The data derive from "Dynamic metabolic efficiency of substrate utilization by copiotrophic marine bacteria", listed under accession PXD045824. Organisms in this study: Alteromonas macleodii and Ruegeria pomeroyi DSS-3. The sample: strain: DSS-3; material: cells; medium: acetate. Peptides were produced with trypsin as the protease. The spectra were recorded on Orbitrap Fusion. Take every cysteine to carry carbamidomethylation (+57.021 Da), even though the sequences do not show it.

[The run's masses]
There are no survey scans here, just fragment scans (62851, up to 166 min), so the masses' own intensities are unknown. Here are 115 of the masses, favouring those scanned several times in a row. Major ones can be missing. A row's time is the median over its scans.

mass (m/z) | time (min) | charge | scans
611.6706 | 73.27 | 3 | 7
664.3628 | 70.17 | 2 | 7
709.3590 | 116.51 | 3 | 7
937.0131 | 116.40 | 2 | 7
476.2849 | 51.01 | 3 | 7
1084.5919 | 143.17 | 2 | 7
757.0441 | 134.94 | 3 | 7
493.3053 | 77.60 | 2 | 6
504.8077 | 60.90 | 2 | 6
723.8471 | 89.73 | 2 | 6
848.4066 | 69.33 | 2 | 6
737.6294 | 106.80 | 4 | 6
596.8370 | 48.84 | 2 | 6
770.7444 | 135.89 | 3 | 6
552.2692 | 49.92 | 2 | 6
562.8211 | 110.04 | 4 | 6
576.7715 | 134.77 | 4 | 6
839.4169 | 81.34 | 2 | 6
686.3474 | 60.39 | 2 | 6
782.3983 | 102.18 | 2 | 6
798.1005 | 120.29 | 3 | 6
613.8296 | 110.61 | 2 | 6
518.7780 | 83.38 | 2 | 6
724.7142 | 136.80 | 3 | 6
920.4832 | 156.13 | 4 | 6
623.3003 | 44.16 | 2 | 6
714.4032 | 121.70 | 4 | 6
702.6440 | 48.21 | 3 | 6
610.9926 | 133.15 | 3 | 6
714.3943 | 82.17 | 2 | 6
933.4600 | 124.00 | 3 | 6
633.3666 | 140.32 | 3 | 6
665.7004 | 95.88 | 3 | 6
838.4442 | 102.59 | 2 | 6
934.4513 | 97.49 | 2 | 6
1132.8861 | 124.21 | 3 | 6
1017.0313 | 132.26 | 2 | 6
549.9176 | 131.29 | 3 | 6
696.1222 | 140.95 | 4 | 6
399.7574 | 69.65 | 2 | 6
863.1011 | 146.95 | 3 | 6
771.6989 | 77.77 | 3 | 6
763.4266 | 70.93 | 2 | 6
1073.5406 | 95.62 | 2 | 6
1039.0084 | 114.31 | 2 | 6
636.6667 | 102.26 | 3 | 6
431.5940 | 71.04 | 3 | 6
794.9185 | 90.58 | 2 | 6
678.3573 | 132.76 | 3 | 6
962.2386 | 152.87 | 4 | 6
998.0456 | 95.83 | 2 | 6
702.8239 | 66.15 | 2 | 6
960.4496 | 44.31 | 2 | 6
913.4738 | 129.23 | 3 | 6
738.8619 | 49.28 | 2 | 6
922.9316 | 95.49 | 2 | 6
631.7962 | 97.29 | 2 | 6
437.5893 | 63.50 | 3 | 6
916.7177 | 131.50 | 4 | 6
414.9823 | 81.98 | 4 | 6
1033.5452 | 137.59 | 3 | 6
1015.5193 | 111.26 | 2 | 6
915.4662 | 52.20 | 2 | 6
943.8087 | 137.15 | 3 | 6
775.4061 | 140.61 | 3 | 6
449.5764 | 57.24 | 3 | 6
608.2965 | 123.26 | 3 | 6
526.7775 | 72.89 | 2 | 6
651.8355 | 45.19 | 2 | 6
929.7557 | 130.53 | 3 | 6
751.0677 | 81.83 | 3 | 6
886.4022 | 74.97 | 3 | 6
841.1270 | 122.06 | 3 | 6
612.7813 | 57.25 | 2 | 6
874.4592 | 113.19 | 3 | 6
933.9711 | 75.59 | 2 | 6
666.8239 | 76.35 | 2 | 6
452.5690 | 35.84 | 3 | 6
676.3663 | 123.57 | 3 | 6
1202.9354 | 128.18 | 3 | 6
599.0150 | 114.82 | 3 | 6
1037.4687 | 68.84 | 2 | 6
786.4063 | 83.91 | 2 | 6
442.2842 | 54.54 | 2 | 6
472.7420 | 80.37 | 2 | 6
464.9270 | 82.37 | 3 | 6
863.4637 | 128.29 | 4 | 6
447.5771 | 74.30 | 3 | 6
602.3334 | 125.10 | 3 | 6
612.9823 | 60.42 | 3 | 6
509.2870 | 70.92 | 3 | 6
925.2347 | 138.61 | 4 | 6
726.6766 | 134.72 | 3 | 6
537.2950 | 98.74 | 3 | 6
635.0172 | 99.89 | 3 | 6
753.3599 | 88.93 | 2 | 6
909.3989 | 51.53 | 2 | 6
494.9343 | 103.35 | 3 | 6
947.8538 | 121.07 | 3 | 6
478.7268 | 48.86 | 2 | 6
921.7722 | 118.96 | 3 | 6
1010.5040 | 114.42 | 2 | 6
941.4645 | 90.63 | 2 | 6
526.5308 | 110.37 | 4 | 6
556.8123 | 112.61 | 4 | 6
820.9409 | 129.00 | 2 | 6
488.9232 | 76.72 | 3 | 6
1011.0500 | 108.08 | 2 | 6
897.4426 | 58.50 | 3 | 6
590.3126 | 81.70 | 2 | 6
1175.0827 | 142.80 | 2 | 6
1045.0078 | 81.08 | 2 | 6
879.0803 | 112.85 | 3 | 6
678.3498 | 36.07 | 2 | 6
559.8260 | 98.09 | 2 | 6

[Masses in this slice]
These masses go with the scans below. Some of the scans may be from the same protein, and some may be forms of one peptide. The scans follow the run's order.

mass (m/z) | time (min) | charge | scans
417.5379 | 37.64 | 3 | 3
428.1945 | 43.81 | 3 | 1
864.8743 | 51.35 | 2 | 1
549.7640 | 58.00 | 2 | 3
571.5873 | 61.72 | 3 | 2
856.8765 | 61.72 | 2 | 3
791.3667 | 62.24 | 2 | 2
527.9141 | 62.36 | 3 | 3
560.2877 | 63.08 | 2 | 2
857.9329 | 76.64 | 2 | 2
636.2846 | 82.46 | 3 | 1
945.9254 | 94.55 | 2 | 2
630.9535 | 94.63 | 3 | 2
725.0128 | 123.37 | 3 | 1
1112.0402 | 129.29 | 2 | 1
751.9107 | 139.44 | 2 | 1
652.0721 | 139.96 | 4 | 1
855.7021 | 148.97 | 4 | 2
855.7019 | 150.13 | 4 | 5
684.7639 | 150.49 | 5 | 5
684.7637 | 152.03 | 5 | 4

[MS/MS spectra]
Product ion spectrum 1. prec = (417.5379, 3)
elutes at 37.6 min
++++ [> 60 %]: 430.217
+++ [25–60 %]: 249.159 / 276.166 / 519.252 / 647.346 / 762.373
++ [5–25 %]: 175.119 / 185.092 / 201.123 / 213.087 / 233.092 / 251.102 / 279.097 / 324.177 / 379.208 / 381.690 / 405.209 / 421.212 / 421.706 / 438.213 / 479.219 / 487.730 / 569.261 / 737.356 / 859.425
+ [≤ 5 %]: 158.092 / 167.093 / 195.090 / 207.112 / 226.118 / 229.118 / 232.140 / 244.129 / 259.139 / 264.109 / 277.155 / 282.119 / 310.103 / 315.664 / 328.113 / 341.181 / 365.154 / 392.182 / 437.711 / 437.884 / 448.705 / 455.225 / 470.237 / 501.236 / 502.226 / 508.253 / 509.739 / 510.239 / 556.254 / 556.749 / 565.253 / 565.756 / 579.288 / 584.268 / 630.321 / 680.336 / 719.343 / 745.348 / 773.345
Peptide: LYDPDKNETR
Confidence in the match: high, 99%
Peak identities:
* 175.119 = y1
* 276.166 = y2
* 405.209 = y3
* 519.252 = y4
* 647.346 = y5
* 324.177 = y5++
* 762.373 = y6
* 381.690 = y6++
* 859.425 = y7
* 430.217 = y7++
* 487.730 = y8++
* 569.261 = y9++
* 277.155 = b2
* 392.182 = b3
* 158.092 = y1-NH3
* 501.236 = y4-H2O
* 502.226 = y4-NH3
* 630.321 = y5-NH3
* 315.664 = y5-NH3++
* 745.348 = y6-NH3
* 421.212 = y7-H2O++
* 421.706 = y7-NH3++
* 479.219 = b8-H2O++
* 249.159 = a2
* 185.092 = DP-CO internal
* 213.087 = DP internal
* 244.129 = DK internal
* 251.102 = YD-CO internal
* 279.097 = YD internal
* 328.113 = DPD internal
* 341.181 = PDK internal
* 455.225 = PDKN internal
* 584.268 = PDKNE internal
Likely co-fragmented peptide: VESGHGTAEFGR, charge 3, m/z 416.20; its peaks: b2 229.118, y2 232.140, y3 379.208, y4 508.253, y5 579.288, y6 680.336, y7 737.356

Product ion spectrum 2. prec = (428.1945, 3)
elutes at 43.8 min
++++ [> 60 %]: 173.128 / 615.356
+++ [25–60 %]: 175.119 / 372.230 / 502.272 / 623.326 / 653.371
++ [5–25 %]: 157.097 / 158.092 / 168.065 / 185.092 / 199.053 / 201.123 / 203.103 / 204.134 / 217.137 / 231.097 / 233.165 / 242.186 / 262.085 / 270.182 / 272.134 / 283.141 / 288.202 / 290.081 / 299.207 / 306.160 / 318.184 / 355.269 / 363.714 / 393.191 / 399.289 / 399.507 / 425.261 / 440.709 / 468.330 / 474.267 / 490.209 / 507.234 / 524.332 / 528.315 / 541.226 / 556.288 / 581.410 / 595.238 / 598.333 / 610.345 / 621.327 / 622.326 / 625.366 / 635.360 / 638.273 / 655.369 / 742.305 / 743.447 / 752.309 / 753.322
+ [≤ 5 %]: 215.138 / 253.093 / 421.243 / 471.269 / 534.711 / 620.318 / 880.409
Peptide: CEIKNMNSMR
Confidence in the match: high, 99%
Peak identities:
* 175.119 = y1
* 306.160 = y2
* 393.191 = y3
* 507.234 = y4
* 638.273 = y5
* 752.309 = y6
* 880.409 = y7
* 440.709 = y7++
* 290.081 = b2
* 158.092 = y1-NH3
* 490.209 = y4-NH3
* 262.085 = a2
Likely co-fragmented peptide: LKLNVNR, charge 2, m/z 428.77; its peaks: b2 242.186, b3 355.269, y4 502.272, y5 615.356, y6 743.447

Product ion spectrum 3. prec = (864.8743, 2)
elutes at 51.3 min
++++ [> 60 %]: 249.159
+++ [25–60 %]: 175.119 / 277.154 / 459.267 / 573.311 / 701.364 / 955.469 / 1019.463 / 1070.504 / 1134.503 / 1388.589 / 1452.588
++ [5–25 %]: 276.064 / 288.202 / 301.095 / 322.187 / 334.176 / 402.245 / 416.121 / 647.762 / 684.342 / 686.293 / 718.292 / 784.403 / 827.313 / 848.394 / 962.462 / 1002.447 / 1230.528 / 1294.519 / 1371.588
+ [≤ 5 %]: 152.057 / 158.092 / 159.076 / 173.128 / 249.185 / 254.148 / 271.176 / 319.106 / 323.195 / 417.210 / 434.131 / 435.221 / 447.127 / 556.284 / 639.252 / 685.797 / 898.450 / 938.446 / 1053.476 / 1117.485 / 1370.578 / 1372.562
Peptide: YLGTCDGNM[Oxidation]QNGNLR
Confidence in the match: high, 99%
Peak identities:
* 175.119 = y1
* 288.202 = y2
* 402.245 = y3
* 459.267 = y4
* 573.311 = y5
* 701.364 = y6
* 848.394 = y7
* 962.462 = y8
* 1019.463 = y9
* 1134.503 = y10
* 1294.519 = y11
* 647.762 = y11++
* 1452.588 = y13
* 277.154 = b2
* 334.176 = b3
* 435.221 = b4
* 158.092 = y1-NH3
* 271.176 = y2-NH3
* 556.284 = y5-NH3
* 684.342 = y6-NH3
* 784.403 = y7-CH4SO
* 898.450 = y8-CH4SO
* 955.469 = y9-CH4SO
* 1002.447 = y9-NH3
* 1117.485 = y10-NH3
* 1230.528 = y11-CH4SO
* 639.252 = y11-NH3++
* 1388.589 = y13-CH4SO
* 718.292 = y13-NH3++
* 417.210 = b4-H2O
* 249.159 = a2
* 159.076 = GT internal
* 276.064 = CD internal
* 301.095 = GTC-H2O internal
* 319.106 = GTC internal
* 434.131 = GTCD internal
* 447.127 = CDGN internal

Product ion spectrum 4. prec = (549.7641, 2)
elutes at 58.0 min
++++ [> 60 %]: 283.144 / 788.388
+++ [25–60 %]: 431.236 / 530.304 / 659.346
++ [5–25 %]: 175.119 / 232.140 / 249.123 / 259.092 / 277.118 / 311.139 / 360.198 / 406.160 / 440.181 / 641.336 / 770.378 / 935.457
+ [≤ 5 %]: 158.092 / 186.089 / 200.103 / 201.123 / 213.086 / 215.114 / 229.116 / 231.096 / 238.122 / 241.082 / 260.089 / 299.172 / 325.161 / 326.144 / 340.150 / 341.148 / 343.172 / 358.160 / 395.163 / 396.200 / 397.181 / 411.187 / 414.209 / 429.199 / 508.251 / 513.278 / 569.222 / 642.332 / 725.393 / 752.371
Peptide: YFEEVAQGR
Confidence in the match: high, 99%
Peak identities:
* 175.119 = y1
* 232.140 = y2
* 360.198 = y3
* 431.236 = y4
* 530.304 = y5
* 659.346 = y6
* 788.388 = y7
* 935.457 = y8
* 311.139 = b2
* 440.181 = b3
* 569.222 = b4
* 158.092 = y1-NH3
* 215.114 = y2-NH3
* 343.172 = y3-NH3
* 414.209 = y4-NH3
* 513.278 = y5-NH3
* 641.336 = y6-H2O
* 770.378 = y7-H2O
* 283.144 = a2
* 200.103 = AQ internal
* 201.123 = EV-CO internal
* 229.116 = EV internal
* 231.096 = EE-CO internal
* 241.082 = EE-H2O internal
* 249.123 = FE-CO internal
* 259.092 = EE internal
* 277.118 = FE internal
* 299.172 = VAQ internal
* 340.150 = EEV-H2O internal
* 358.160 = EEV internal
* 406.160 = FEE internal
* 429.199 = EEVA internal

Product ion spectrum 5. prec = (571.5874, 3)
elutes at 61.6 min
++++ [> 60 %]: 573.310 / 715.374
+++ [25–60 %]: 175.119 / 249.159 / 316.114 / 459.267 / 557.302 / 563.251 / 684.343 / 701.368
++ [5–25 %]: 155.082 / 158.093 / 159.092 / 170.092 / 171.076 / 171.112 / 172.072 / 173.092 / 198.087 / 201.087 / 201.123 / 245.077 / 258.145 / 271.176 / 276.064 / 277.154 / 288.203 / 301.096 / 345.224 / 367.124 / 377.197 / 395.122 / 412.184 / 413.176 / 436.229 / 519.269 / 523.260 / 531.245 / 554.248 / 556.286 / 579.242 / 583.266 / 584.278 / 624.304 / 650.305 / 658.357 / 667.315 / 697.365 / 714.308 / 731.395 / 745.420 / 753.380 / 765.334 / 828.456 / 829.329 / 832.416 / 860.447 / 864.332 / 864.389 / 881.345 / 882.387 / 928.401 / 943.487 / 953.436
Compared with scan 3, this peptide measures about 15.99 Da lighter. Recurring here: scan 3's b2, y1, y2, y4, y5 and y6. Shifted by that mass: scan 3's y7 to 832.416.
Peptide: YLGTCDGNMQNGNLR
Confidence in the match: high, 99%
Peak identities:
* 175.119 = y1
* 288.203 = y2
* 459.267 = y4
* 573.310 = y5
* 701.368 = y6
* 832.416 = y7
* 277.154 = b2
* 881.345 = b8
* 158.093 = y1-NH3
* 271.176 = y2-NH3
* 556.286 = y5-NH3
* 684.343 = y6-NH3
* 249.159 = a2

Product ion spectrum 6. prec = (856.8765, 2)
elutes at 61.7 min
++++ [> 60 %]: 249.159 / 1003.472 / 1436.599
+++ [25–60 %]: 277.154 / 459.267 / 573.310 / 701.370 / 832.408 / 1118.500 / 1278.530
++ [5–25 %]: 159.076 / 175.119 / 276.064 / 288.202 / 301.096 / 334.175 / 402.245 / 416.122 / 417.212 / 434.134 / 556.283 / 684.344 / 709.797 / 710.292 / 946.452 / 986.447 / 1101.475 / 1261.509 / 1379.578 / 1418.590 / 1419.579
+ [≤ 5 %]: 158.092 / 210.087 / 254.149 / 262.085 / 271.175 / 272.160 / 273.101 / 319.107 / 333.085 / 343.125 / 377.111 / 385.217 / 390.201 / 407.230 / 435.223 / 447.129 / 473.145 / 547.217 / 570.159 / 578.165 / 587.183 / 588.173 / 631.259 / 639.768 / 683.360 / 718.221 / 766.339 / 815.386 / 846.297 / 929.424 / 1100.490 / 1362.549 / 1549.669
Same neutral mass as scan 5, at another charge and at about the same time. Shared peaks include that scan's b2, y1, y2, y4, y5, y6 and y7.
Peptide: YLGTCDGNMQNGNLR
Confidence in the match: high, 99%
Peak identities:
* 175.119 = y1
* 288.202 = y2
* 402.245 = y3
* 459.267 = y4
* 573.310 = y5
* 701.370 = y6
* 832.408 = y7
* 946.452 = y8
* 1003.472 = y9
* 1118.500 = y10
* 1278.530 = y11
* 639.768 = y11++
* 1379.578 = y12
* 1436.599 = y13
* 1549.669 = y14
* 277.154 = b2
* 334.175 = b3
* 435.223 = b4
* 158.092 = y1-NH3
* 271.175 = y2-NH3
* 385.217 = y3-NH3
* 556.283 = y5-NH3
* 684.344 = y6-NH3
* 815.386 = y7-NH3
* 929.424 = y8-NH3
* 986.447 = y9-NH3
* 1100.490 = y10-H2O
* 1101.475 = y10-NH3
* 1261.509 = y11-NH3
* 631.259 = y11-NH3++
* 1362.549 = y12-NH3
* 1418.590 = y13-H2O
* 1419.579 = y13-NH3
* 709.797 = y13-H2O++
* 766.339 = y14-H2O++
* 417.212 = b4-H2O
* 249.159 = a2
* 407.230 = a4
* 159.076 = GT internal
* 254.149 = LGT-H2O internal
* 262.085 = TC internal
* 272.160 = LGT internal
* 276.064 = CD internal
* 301.096 = GTC-H2O internal
* 319.107 = GTC internal
* 333.085 = CDG internal
* 377.111 = TCD internal
* 434.134 = GTCD internal
* 447.129 = CDGN internal
* 710.292 = y13-H2O++ iso1

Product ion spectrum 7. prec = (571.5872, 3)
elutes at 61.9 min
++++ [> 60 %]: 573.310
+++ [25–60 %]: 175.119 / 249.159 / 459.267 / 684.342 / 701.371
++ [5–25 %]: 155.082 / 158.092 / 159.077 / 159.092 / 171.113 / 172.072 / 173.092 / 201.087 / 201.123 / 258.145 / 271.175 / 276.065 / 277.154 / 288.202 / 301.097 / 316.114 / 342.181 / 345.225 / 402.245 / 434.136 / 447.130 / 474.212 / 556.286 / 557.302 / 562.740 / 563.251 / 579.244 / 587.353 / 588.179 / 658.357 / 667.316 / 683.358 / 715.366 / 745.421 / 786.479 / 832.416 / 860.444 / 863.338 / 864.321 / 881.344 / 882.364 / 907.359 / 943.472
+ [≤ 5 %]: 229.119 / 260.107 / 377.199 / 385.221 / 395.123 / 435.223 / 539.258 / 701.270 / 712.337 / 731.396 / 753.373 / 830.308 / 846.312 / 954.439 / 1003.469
The same precursor as scan 5 and at about the same time. The peaks in common include scan 5's b2, b8, y1, y2, y4, y5, y6 and y7.
Peptide: YLGTCDGNMQNGNLR
Confidence in the match: high, 99%
Peak identities:
* 175.119 = y1
* 288.202 = y2
* 402.245 = y3
* 459.267 = y4
* 573.310 = y5
* 701.371 = y6
* 832.416 = y7
* 1003.469 = y9
* 277.154 = b2
* 435.223 = b4
* 881.344 = b8
* 158.092 = y1-NH3
* 271.175 = y2-NH3
* 385.221 = y3-NH3
* 556.286 = y5-NH3
* 684.342 = y6-NH3
* 863.338 = b8-H2O
* 864.321 = b8-NH3
* 249.159 = a2
* 159.077 = GT internal
* 171.113 = LG internal
* 172.072 = GN internal
* 260.107 = MQ internal
* 276.065 = CD internal
* 434.136 = GTCD internal
* 447.130 = CDGN internal

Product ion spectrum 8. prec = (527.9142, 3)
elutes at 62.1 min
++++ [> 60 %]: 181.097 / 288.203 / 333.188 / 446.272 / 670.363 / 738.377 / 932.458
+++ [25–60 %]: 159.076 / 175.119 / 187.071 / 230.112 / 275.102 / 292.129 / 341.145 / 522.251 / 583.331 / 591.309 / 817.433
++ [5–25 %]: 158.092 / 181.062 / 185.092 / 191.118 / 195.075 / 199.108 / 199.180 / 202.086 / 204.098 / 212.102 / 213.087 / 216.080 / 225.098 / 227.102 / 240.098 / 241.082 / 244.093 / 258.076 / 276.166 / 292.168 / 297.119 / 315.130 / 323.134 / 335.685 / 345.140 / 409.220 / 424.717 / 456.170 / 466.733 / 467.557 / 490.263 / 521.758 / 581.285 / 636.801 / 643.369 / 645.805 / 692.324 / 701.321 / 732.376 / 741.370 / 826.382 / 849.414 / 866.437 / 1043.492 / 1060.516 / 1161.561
Peptide: YQETQDFSHLGTR
Confidence in the match: high, 99%
Peak identities:
* 175.119 = y1
* 276.166 = y2
* 333.188 = y3
* 446.272 = y4
* 583.331 = y5
* 292.168 = y5++
* 670.363 = y6
* 335.685 = y6++
* 817.433 = y7
* 409.220 = y7++
* 932.458 = y8
* 466.733 = y8++
* 1060.516 = y9
* 1161.561 = y10
* 581.285 = y10++
* 645.805 = y11++
* 292.129 = b2
* 158.092 = y1-NH3
* 1043.492 = y9-NH3
* 521.758 = y9-H2O++
* 522.251 = y9-NH3++
* 636.801 = y11-H2O++
* 701.321 = y12-NH3++
* 275.102 = b2-NH3
* 159.076 = GT internal
* 212.102 = TQ-H2O internal
* 225.098 = SH internal
* 230.112 = TQ internal
* 244.093 = QD internal
* 345.140 = TQD internal

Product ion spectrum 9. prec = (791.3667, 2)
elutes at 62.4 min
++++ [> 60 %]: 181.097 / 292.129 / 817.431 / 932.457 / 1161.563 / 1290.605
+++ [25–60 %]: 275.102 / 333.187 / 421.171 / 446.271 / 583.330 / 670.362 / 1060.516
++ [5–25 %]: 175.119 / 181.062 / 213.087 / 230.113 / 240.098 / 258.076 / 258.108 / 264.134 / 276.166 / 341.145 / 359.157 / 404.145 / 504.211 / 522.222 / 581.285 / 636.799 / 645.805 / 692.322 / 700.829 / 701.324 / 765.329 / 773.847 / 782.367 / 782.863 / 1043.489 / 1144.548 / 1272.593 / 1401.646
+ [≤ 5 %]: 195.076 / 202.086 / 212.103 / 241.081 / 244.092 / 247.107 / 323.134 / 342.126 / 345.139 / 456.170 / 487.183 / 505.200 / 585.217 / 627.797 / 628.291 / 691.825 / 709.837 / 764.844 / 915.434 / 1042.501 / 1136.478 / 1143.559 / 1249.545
Same neutral mass as scan 8, at another charge and at about the same time. Recurring here: scan 8's y5, y6, y7, y8, y9, y10, y10++ and y11++.
Peptide: YQETQDFSHLGTR
Confidence in the match: high, 99%
Peak identities:
* 175.119 = y1
* 276.166 = y2
* 333.187 = y3
* 446.271 = y4
* 583.330 = y5
* 670.362 = y6
* 817.431 = y7
* 932.457 = y8
* 1060.516 = y9
* 1161.563 = y10
* 581.285 = y10++
* 1290.605 = y11
* 645.805 = y11++
* 709.837 = y12++
* 292.129 = b2
* 421.171 = b3
* 522.222 = b4
* 1249.545 = b10
* 915.434 = y8-NH3
* 1042.501 = y9-H2O
* 1043.489 = y9-NH3
* 1143.559 = y10-H2O
* 1272.593 = y11-H2O
* 636.799 = y11-H2O++
* 1401.646 = y12-NH3
* 700.829 = y12-H2O++
* 701.324 = y12-NH3++
* 275.102 = b2-NH3
* 404.145 = b3-NH3
* 504.211 = b4-H2O
* 264.134 = a2
* 782.367 = p-H2O++
* 212.103 = TQ-H2O internal
* 230.113 = TQ internal
* 240.098 = QE-H2O internal
* 244.092 = QD internal
* 258.108 = QE internal
* 341.145 = QET-H2O internal
* 345.139 = TQD internal
* 359.157 = QET internal
* 782.863 = p-H2O++ iso1

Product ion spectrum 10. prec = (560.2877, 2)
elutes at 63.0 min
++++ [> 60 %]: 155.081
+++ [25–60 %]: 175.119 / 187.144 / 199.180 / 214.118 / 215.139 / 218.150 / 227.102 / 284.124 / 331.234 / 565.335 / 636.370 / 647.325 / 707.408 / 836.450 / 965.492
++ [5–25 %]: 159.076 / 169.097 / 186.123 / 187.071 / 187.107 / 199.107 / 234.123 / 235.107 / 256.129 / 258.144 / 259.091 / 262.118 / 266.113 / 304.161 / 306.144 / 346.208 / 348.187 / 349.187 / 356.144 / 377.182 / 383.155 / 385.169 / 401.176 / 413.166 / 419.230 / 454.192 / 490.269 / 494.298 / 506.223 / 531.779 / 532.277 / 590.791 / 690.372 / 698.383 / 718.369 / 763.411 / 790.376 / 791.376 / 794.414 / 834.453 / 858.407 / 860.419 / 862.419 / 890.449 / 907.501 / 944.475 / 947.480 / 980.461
Peptide: GPEEAAAYIAK
Confidence in the match: high, 99%
Peak identities:
* 218.150 = y2
* 331.234 = y3
* 494.298 = y4
* 565.335 = y5
* 636.370 = y6
* 707.408 = y7
* 836.450 = y8
* 965.492 = y9
* 531.779 = y10++
* 155.081 = b2
* 284.124 = b3
* 413.166 = b4
* 947.480 = y9-H2O
* 266.113 = b3-H2O
* 256.129 = a3
* 385.169 = a4
* 214.118 = AAA internal
* 306.144 = AAY internal
* 356.144 = PEE internal
* 377.182 = AAAY internal
* 419.230 = AAYI internal

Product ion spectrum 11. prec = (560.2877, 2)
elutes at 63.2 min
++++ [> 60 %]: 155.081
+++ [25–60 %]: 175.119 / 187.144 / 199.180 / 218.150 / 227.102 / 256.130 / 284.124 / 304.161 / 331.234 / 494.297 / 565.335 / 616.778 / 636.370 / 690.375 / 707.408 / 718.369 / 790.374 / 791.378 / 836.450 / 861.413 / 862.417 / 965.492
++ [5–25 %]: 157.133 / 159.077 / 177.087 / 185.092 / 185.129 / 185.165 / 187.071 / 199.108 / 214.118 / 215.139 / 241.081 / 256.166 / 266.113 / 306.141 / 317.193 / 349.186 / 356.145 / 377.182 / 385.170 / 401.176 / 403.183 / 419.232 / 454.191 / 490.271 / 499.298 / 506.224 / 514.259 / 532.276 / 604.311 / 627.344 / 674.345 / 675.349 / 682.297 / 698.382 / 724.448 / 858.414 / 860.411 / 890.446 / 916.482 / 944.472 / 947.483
The same precursor as scan 10 and at about the same time. The peaks in common include that scan's y2, y3, y4, y5, y6, y7, y8 and y9.
Peptide: GPEEAAAYIAK
Confidence in the match: high, 99%
Peak identities:
* 218.150 = y2
* 331.234 = y3
* 494.297 = y4
* 565.335 = y5
* 636.370 = y6
* 707.408 = y7
* 836.450 = y8
* 965.492 = y9
* 155.081 = b2
* 284.124 = b3
* 690.375 = y7-NH3
* 947.483 = y9-H2O
* 266.113 = b3-H2O
* 256.130 = a3
* 214.118 = AAA internal
* 356.145 = PEE internal
* 377.182 = AAAY internal

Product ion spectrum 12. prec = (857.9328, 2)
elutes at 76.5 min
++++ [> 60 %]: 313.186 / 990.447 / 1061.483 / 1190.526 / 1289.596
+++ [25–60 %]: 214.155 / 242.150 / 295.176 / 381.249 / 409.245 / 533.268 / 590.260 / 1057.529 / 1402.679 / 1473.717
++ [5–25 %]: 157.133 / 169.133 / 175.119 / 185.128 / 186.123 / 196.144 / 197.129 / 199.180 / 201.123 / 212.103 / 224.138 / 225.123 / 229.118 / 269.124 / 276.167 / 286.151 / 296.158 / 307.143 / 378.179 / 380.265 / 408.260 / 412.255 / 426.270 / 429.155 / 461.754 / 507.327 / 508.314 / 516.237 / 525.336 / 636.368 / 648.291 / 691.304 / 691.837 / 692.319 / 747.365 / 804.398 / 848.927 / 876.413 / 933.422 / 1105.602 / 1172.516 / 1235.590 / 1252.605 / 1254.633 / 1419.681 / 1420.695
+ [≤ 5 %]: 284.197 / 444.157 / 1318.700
Peptide: QIAIVEAGGEVDQETR
Confidence in the match: high, 99%
Peak identities:
* 175.119 = y1
* 276.167 = y2
* 533.268 = y4
* 648.291 = y5
* 747.365 = y6
* 876.413 = y7
* 933.422 = y8
* 990.447 = y9
* 1061.483 = y10
* 1190.526 = y11
* 1289.596 = y12
* 1402.679 = y13
* 1473.717 = y14
* 242.150 = b2
* 313.186 = b3
* 426.270 = b4
* 525.336 = b5
* 516.237 = y4-NH3
* 1172.516 = y11-H2O
* 224.138 = b2-H2O
* 225.123 = b2-NH3
* 295.176 = b3-H2O
* 296.158 = b3-NH3
* 408.260 = b4-H2O
* 409.245 = b4-NH3
* 507.327 = b5-H2O
* 508.314 = b5-NH3
* 636.368 = b6-H2O
* 214.155 = a2
* 848.927 = p-H2O++
* 157.133 = IA-CO internal
* 185.128 = IA internal
* 201.123 = VE-CO internal
* 229.118 = VE internal
* 284.197 = AIV internal

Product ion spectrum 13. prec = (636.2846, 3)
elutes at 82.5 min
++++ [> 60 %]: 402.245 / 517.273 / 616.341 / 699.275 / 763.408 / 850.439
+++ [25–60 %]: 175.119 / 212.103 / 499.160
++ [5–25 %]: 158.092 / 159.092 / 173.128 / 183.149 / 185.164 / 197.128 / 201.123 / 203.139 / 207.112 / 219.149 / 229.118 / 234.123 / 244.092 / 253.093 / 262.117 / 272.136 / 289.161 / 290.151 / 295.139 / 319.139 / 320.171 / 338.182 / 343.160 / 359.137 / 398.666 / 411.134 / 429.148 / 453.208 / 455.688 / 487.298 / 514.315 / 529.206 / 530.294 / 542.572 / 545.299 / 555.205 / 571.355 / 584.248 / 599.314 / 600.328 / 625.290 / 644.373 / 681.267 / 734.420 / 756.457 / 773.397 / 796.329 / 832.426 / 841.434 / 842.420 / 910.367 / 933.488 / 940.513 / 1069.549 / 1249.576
Peptide: SIHDMDPNM[Oxidation]SFVDLNR
Confidence in the match: high, 99%
Peak identities:
* 175.119 = y1
* 289.161 = y2
* 402.245 = y3
* 517.273 = y4
* 616.341 = y5
* 763.408 = y6
* 850.439 = y7
* 201.123 = b2
* 338.182 = b3
* 453.208 = b4
* 584.248 = b5
* 699.275 = b6
* 796.329 = b7
* 398.666 = b7++
* 910.367 = b8
* 455.688 = b8++
* 529.206 = b9++
* 158.092 = y1-NH3
* 272.136 = y2-NH3
* 599.314 = y5-NH3
* 832.426 = y7-H2O
* 320.171 = b3-H2O
* 681.267 = b6-H2O
* 173.128 = a2
* 212.103 = PN internal
* 229.118 = DL internal
* 253.093 = HD internal
* 343.160 = DLN internal
* 359.137 = PNM[Oxidation] internal
* 499.160 = HDMD internal

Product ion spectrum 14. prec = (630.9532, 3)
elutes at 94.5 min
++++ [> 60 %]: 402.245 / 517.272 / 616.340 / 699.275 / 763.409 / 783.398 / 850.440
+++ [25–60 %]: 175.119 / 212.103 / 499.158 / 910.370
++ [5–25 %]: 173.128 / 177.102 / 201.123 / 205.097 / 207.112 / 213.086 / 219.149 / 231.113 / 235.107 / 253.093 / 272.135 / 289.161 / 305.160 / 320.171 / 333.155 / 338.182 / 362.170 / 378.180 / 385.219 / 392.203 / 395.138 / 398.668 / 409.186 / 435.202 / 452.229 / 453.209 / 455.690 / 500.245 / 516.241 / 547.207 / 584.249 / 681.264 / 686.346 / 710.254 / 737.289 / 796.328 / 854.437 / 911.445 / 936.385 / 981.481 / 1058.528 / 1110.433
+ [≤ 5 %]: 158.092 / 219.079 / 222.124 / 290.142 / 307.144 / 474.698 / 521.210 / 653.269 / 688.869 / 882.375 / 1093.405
Against scan 13, this peptide measures about 15.99 Da lighter. The peaks in common include scan 13's b8++, y1, y2, y3, y4, y5, y6 and y7. Shifted by that mass, divided by the ion's charge: scan 13's b9++ to 521.210.
Peptide: SIHDMDPNMSFVDLNR
Confidence in the match: high, 99%
Peak identities:
* 175.119 = y1
* 289.161 = y2
* 402.245 = y3
* 517.272 = y4
* 616.340 = y5
* 763.409 = y6
* 850.440 = y7
* 981.481 = y8
* 201.123 = b2
* 338.182 = b3
* 453.209 = b4
* 584.249 = b5
* 699.275 = b6
* 796.328 = b7
* 398.668 = b7++
* 910.370 = b8
* 455.690 = b8++
* 521.210 = b9++
* 158.092 = y1-NH3
* 272.135 = y2-NH3
* 385.219 = y3-NH3
* 500.245 = y4-NH3
* 320.171 = b3-H2O
* 435.202 = b4-H2O
* 681.264 = b6-H2O
* 1110.433 = b10-H2O
* 173.128 = a2
* 882.375 = a8
* 207.112 = SF-CO internal
* 212.103 = PN internal
* 213.086 = DP internal
* 219.079 = MS internal
* 235.107 = SF internal
* 253.093 = HD internal
* 362.170 = FVD internal
* 499.158 = HDMD internal
Likely co-fragmented peptide: GFFGAPGLPEDR, charge 2, m/z 631.81; its peaks: b2 205.097, b4 409.186, y4 516.241, y6 686.346, y7 783.398, y8 854.437, y10 1058.528

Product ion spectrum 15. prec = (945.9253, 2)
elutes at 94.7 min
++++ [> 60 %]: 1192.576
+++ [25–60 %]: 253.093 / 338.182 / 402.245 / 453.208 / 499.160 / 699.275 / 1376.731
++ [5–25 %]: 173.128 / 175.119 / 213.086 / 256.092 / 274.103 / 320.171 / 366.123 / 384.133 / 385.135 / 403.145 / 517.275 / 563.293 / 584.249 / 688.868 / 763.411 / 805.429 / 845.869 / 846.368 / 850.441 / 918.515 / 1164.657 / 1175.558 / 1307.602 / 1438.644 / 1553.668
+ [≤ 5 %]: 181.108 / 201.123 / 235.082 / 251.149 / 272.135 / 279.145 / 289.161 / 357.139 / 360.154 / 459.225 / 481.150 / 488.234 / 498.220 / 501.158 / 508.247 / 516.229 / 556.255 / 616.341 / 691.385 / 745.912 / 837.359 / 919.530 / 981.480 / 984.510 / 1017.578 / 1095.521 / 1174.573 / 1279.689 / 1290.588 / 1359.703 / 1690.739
The same neutral mass as scan 14, at another charge and at about the same time. Shared peaks include that scan's y1, y2, y3, y4, y5, y6, y7 and y8.
Peptide: SIHDMDPNMSFVDLNR
Confidence in the match: high, 99%
Peak identities:
* 175.119 = y1
* 289.161 = y2
* 402.245 = y3
* 517.275 = y4
* 616.341 = y5
* 763.411 = y6
* 850.441 = y7
* 981.480 = y8
* 1095.521 = y9
* 1192.576 = y10
* 1307.602 = y11
* 1438.644 = y12
* 1553.668 = y13
* 1690.739 = y14
* 845.869 = y14++
* 201.123 = b2
* 338.182 = b3
* 453.208 = b4
* 584.249 = b5
* 699.275 = b6
* 272.135 = y2-NH3
* 1174.573 = y10-H2O
* 1175.558 = y10-NH3
* 1290.588 = y11-NH3
* 837.359 = y14-NH3++
* 320.171 = b3-H2O
* 173.128 = a2
* 556.255 = a5
* 213.086 = DP internal
* 251.149 = IH internal
* 253.093 = HD internal
* 384.133 = HDM internal
* 499.160 = HDMD internal
* 846.368 = y14++ iso1
Likely co-fragmented peptide: DGTEIPDFVLNKPQYR, charge 2, m/z 946.48; its peaks: b3 274.103, b4 403.145, b5 516.229, y4 563.293, y5 691.385, y6 805.429, y7 918.515, y8 1017.578, y9 1164.657, y11 1376.731

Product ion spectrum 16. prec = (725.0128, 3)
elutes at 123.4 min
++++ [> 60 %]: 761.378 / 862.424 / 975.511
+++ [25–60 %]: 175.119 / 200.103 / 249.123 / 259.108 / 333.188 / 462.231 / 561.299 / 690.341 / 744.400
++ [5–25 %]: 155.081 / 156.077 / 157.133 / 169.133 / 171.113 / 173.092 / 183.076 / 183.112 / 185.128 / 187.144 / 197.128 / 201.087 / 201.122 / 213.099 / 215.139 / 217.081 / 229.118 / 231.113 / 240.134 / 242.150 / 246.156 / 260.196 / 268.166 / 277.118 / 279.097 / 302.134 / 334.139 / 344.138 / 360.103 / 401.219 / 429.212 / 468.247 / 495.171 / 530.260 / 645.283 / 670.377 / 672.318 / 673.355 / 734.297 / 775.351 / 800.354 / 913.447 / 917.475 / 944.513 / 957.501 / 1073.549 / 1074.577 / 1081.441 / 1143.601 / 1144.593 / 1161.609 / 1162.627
Peptide: EFGLTDYDASVLTAEVESAR
Confidence in the match: high, 99%
Peak identities:
* 175.119 = y1
* 246.156 = y2
* 333.188 = y3
* 462.231 = y4
* 561.299 = y5
* 690.341 = y6
* 761.378 = y7
* 862.424 = y8
* 975.511 = y9
* 1074.577 = y10
* 1161.609 = y11
* 277.118 = b2
* 334.139 = b3
* 957.501 = y9-H2O
* 1143.601 = y11-H2O
* 1144.593 = y11-NH3
* 259.108 = b2-H2O
* 429.212 = b4-H2O
* 530.260 = b5-H2O
* 645.283 = b6-H2O
* 1081.441 = b10-H2O
* 249.123 = a2
* 155.081 = TA-H2O internal
* 171.113 = GL internal
* 173.092 = TA internal
* 183.076 = AE-H2O internal
* 187.144 = LT-CO internal
* 197.128 = LT-H2O internal
* 201.087 = AE internal
* 201.122 = EV-CO internal
* 215.139 = LT internal
* 217.081 = TD internal
* 229.118 = EV internal
* 279.097 = DY internal
* 302.134 = TAE internal
* 495.171 = TDYD internal

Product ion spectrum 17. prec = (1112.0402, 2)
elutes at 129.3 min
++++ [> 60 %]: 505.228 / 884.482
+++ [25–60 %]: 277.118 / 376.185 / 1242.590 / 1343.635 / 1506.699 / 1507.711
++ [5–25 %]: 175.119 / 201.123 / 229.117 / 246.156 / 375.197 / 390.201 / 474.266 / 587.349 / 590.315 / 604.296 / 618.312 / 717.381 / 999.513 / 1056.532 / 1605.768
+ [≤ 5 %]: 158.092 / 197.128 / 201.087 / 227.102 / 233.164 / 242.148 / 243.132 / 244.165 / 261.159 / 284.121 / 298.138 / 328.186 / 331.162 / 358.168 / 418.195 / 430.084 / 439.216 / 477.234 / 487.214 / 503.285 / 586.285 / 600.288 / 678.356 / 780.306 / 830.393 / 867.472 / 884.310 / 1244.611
Peptide: DLFEIVYTEGGDPAEIVEAR
Confidence in the match: high, 99%
Peak identities:
* 175.119 = y1
* 246.156 = y2
* 375.197 = y3
* 474.266 = y4
* 587.349 = y5
* 884.482 = y8
* 999.513 = y9
* 1056.532 = y10
* 1242.590 = y12
* 1343.635 = y13
* 1506.699 = y14
* 1605.768 = y15
* 229.117 = b2
* 376.185 = b3
* 505.228 = b4
* 618.312 = b5
* 717.381 = b6
* 158.092 = y1-NH3
* 358.168 = y3-NH3
* 487.214 = b4-H2O
* 201.123 = a2
* 477.234 = a4
* 590.315 = a5
* 201.087 = AE internal
* 233.164 = LF-CO internal
* 243.132 = EI internal
* 261.159 = LF internal
* 277.118 = FE internal
* 284.121 = DPA internal
* 298.138 = PAE internal
* 390.201 = LFE internal
* 503.285 = LFEI internal
* 1507.711 = y14 iso1

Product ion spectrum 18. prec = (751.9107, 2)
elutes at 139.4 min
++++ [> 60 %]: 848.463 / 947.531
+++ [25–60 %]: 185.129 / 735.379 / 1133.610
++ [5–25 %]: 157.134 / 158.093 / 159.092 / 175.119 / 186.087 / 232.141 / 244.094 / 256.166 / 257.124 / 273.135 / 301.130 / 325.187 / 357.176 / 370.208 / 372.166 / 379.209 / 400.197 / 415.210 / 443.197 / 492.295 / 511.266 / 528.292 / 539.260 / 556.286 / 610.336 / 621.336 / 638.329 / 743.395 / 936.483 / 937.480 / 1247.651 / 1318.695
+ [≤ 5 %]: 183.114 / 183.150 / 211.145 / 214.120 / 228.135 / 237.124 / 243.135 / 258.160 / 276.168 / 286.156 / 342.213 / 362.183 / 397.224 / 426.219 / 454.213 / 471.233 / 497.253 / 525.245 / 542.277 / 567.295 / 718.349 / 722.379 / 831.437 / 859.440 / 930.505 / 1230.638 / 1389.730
Peptide: LAANWVINELFGR
Confidence in the match: high, 99%
Peak identities:
* 175.119 = y1
* 232.141 = y2
* 379.209 = y3
* 492.295 = y4
* 621.336 = y5
* 735.379 = y6
* 848.463 = y7
* 947.531 = y8
* 1133.610 = y9
* 1247.651 = y10
* 1318.695 = y11
* 1389.730 = y12
* 185.129 = b2
* 256.166 = b3
* 370.208 = b4
* 556.286 = b5
* 158.093 = y1-NH3
* 362.183 = y3-NH3
* 718.349 = y6-NH3
* 831.437 = y7-NH3
* 930.505 = y8-NH3
* 1230.638 = y10-NH3
* 539.260 = b5-NH3
* 638.329 = b6-NH3
* 157.134 = a2
* 342.213 = a4
* 528.292 = a5
* 743.395 = p-NH3++
* 186.087 = AN internal
* 228.135 = IN internal
* 243.135 = EL internal
* 244.094 = NE internal
* 257.124 = AAN internal
* 258.160 = WV-CO internal
* 273.135 = NW-CO internal
* 286.156 = WV internal
* 301.130 = NW internal
* 357.176 = INE internal
* 372.166 = ANW internal
* 400.197 = NWV internal
* 471.233 = ANWV internal
* 159.092 = immonium W

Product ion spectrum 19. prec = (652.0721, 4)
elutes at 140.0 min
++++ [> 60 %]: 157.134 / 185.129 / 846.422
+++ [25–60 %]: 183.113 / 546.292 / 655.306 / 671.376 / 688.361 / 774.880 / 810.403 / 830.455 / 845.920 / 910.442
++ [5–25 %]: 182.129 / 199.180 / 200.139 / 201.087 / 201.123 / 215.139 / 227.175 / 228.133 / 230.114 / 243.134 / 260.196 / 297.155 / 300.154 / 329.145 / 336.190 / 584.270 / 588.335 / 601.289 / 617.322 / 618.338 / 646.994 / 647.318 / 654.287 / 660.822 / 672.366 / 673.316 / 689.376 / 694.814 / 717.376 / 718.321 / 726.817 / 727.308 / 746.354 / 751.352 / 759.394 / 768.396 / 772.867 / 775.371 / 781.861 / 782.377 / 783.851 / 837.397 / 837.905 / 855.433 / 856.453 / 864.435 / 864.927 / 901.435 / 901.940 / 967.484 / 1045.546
Peptide: QVTDTGAIEAALDEIIAANPAQVEK with a calcium ion in place of two protons (+37.947 Da) (unlocalised)
Confidence in the match: low, 40%
Peak identities:
* 671.376 = y6
* 336.190 = y6++
* 856.453 = y8
* 660.822 = y12++
* 774.880 = y14++
* 810.403 = y15++
* 845.920 = y16++
* 910.442 = y17++
* 228.133 = b2
* 673.316 = b7
* 901.435 = y17-H2O++
* 584.270 = b6-H2O
* 655.306 = b7-H2O
* 768.396 = b8-H2O
* 200.139 = a2
* 230.114 = TGA internal
* 297.155 = PAQ internal
* 300.154 = ALD internal
* 846.422 = y16++ iso1
* 901.940 = y17-H2O++ iso1

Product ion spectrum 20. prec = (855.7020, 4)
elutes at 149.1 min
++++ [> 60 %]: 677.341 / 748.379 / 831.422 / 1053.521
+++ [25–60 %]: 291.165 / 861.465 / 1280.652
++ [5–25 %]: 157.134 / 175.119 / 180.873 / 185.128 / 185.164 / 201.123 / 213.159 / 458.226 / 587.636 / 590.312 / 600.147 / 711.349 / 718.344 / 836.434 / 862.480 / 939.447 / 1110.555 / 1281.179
Peptide: LKKEDHDITDSPVSPSQLGGIIDLIASDAISGK
Confidence in the match: low, 60%
Peak identities:
* 291.165 = y3
* 590.312 = y6
* 677.341 = y7
* 748.379 = y8
* 861.465 = y9

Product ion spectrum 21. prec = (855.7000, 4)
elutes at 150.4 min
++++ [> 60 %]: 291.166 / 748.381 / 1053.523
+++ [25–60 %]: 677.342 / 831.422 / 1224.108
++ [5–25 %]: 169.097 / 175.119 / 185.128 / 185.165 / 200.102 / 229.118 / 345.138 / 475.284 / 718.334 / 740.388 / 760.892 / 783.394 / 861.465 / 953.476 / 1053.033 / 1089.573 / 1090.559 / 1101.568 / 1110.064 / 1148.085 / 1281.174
Peptide: LKKEDHDITDSPVSPSQLGGIIDLIASDAISGK
Confidence in the match: fairly high, 90%
Peak identities:
* 291.166 = y3
* 475.284 = y5
* 677.342 = y7
* 748.381 = y8
* 861.465 = y9
* 1089.573 = y11
* 783.394 = b14++
* 1053.033 = b20++
* 185.128 = IA internal
* 229.118 = DI internal
* 345.138 = ASDA internal

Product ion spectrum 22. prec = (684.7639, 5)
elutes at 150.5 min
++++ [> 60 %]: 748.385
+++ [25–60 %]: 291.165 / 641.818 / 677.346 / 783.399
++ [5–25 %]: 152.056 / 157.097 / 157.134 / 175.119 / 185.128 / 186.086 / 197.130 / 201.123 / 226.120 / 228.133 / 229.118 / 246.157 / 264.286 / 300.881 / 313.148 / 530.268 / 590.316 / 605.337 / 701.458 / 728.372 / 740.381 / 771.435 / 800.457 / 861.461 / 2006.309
The same neutral mass as scan 21, at another charge and at about the same time. Recurring here: that scan's b14++, y3, y7, y8 and y9.
Peptide: LKKEDHDITDSPVSPSQLGGIIDLIASDAISGK
Confidence in the match: low, 60%
Peak identities:
* 291.165 = y3
* 590.316 = y6
* 677.346 = y7
* 748.385 = y8
* 861.461 = y9
* 641.818 = b11++
* 783.399 = b14++
* 157.134 = IA-CO internal
* 185.128 = IA internal
* 197.130 = PV internal
* 201.123 = IS internal
* 228.133 = LGG internal
* 229.118 = DI internal
* 313.148 = PSQ internal

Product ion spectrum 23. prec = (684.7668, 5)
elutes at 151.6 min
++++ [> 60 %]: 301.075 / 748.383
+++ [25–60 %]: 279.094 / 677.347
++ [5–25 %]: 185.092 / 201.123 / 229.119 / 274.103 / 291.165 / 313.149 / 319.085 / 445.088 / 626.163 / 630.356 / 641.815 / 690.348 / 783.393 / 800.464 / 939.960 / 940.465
Same neutral mass as scan 21, in a different charge state. Shared peaks include that scan's b14++, y3, y7 and y8.
Peptide: LKKEDHDITDSPVSPSQLGGIIDLIASDAISGK
Confidence in the match: low, 60%
Peak identities:
* 291.165 = y3
* 677.347 = y7
* 748.383 = y8
* 641.815 = b11++
* 690.348 = b12++
* 783.393 = b14++
* 274.103 = ASD internal
* 313.149 = PSQ internal

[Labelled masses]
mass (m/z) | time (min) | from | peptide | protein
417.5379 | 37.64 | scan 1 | LYDPDKNETR | gatB
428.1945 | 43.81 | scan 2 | CEIKNMNSMR | gatB
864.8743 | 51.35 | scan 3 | YLGTCDGNM[Oxidation]QNGNLR | gatB
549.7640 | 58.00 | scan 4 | YFEEVAQGR | gatB
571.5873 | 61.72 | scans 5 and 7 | YLGTCDGNMQNGNLR | gatB
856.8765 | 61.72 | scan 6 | YLGTCDGNMQNGNLR | gatB
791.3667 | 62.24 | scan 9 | YQETQDFSHLGTR | gatB
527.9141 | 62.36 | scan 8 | YQETQDFSHLGTR | gatB
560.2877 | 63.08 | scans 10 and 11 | GPEEAAAYIAK | gatB
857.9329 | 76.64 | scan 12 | QIAIVEAGGEVDQETR | gatB
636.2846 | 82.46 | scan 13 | SIHDMDPNM[Oxidation]SFVDLNR | gatB
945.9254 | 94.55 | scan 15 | SIHDMDPNMSFVDLNR | gatB
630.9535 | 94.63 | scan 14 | SIHDMDPNMSFVDLNR | gatB
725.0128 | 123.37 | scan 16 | EFGLTDYDASVLTAEVESAR | gatB
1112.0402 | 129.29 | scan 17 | DLFEIVYTEGGDPAEIVEAR | gatB
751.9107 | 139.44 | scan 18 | LAANWVINELFGR | gatB
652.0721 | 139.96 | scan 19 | QVTDTGAIEAALDEIIAANPAQVEK + a calcium ion in place of two protons (+37.947 Da) (site open) (only a guess) | gatB, if the peptide is right
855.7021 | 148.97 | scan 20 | LKKEDHDITDSPVSPSQLGGIIDLIASDAISGK (uncertain) | gatB, if the peptide is right
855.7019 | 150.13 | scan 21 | LKKEDHDITDSPVSPSQLGGIIDLIASDAISGK | gatB
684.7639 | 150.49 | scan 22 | LKKEDHDITDSPVSPSQLGGIIDLIASDAISGK (uncertain) | gatB, if the peptide is right
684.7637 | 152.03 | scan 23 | LKKEDHDITDSPVSPSQLGGIIDLIASDAISGK (uncertain) | gatB, if the peptide is right

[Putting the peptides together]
- Scans 1, 2, 3, 4, 5, 6, 7, 8, 9, 10, 11, 12, 13, 14, 15, 16, 17, 18 and 21: 12 peptides of Aspartyl/glutamyl-tRNA(Asn/Gln) amidotransferase subunit B (gatB, Q5LPK1). These scans cover residues 149-164, 180-190, 197-211, 227-249, 262-287, 337-365, 369-414 and 418-437 of its 503 residues. Scans 19, 20, 22 and 23 may belong here too.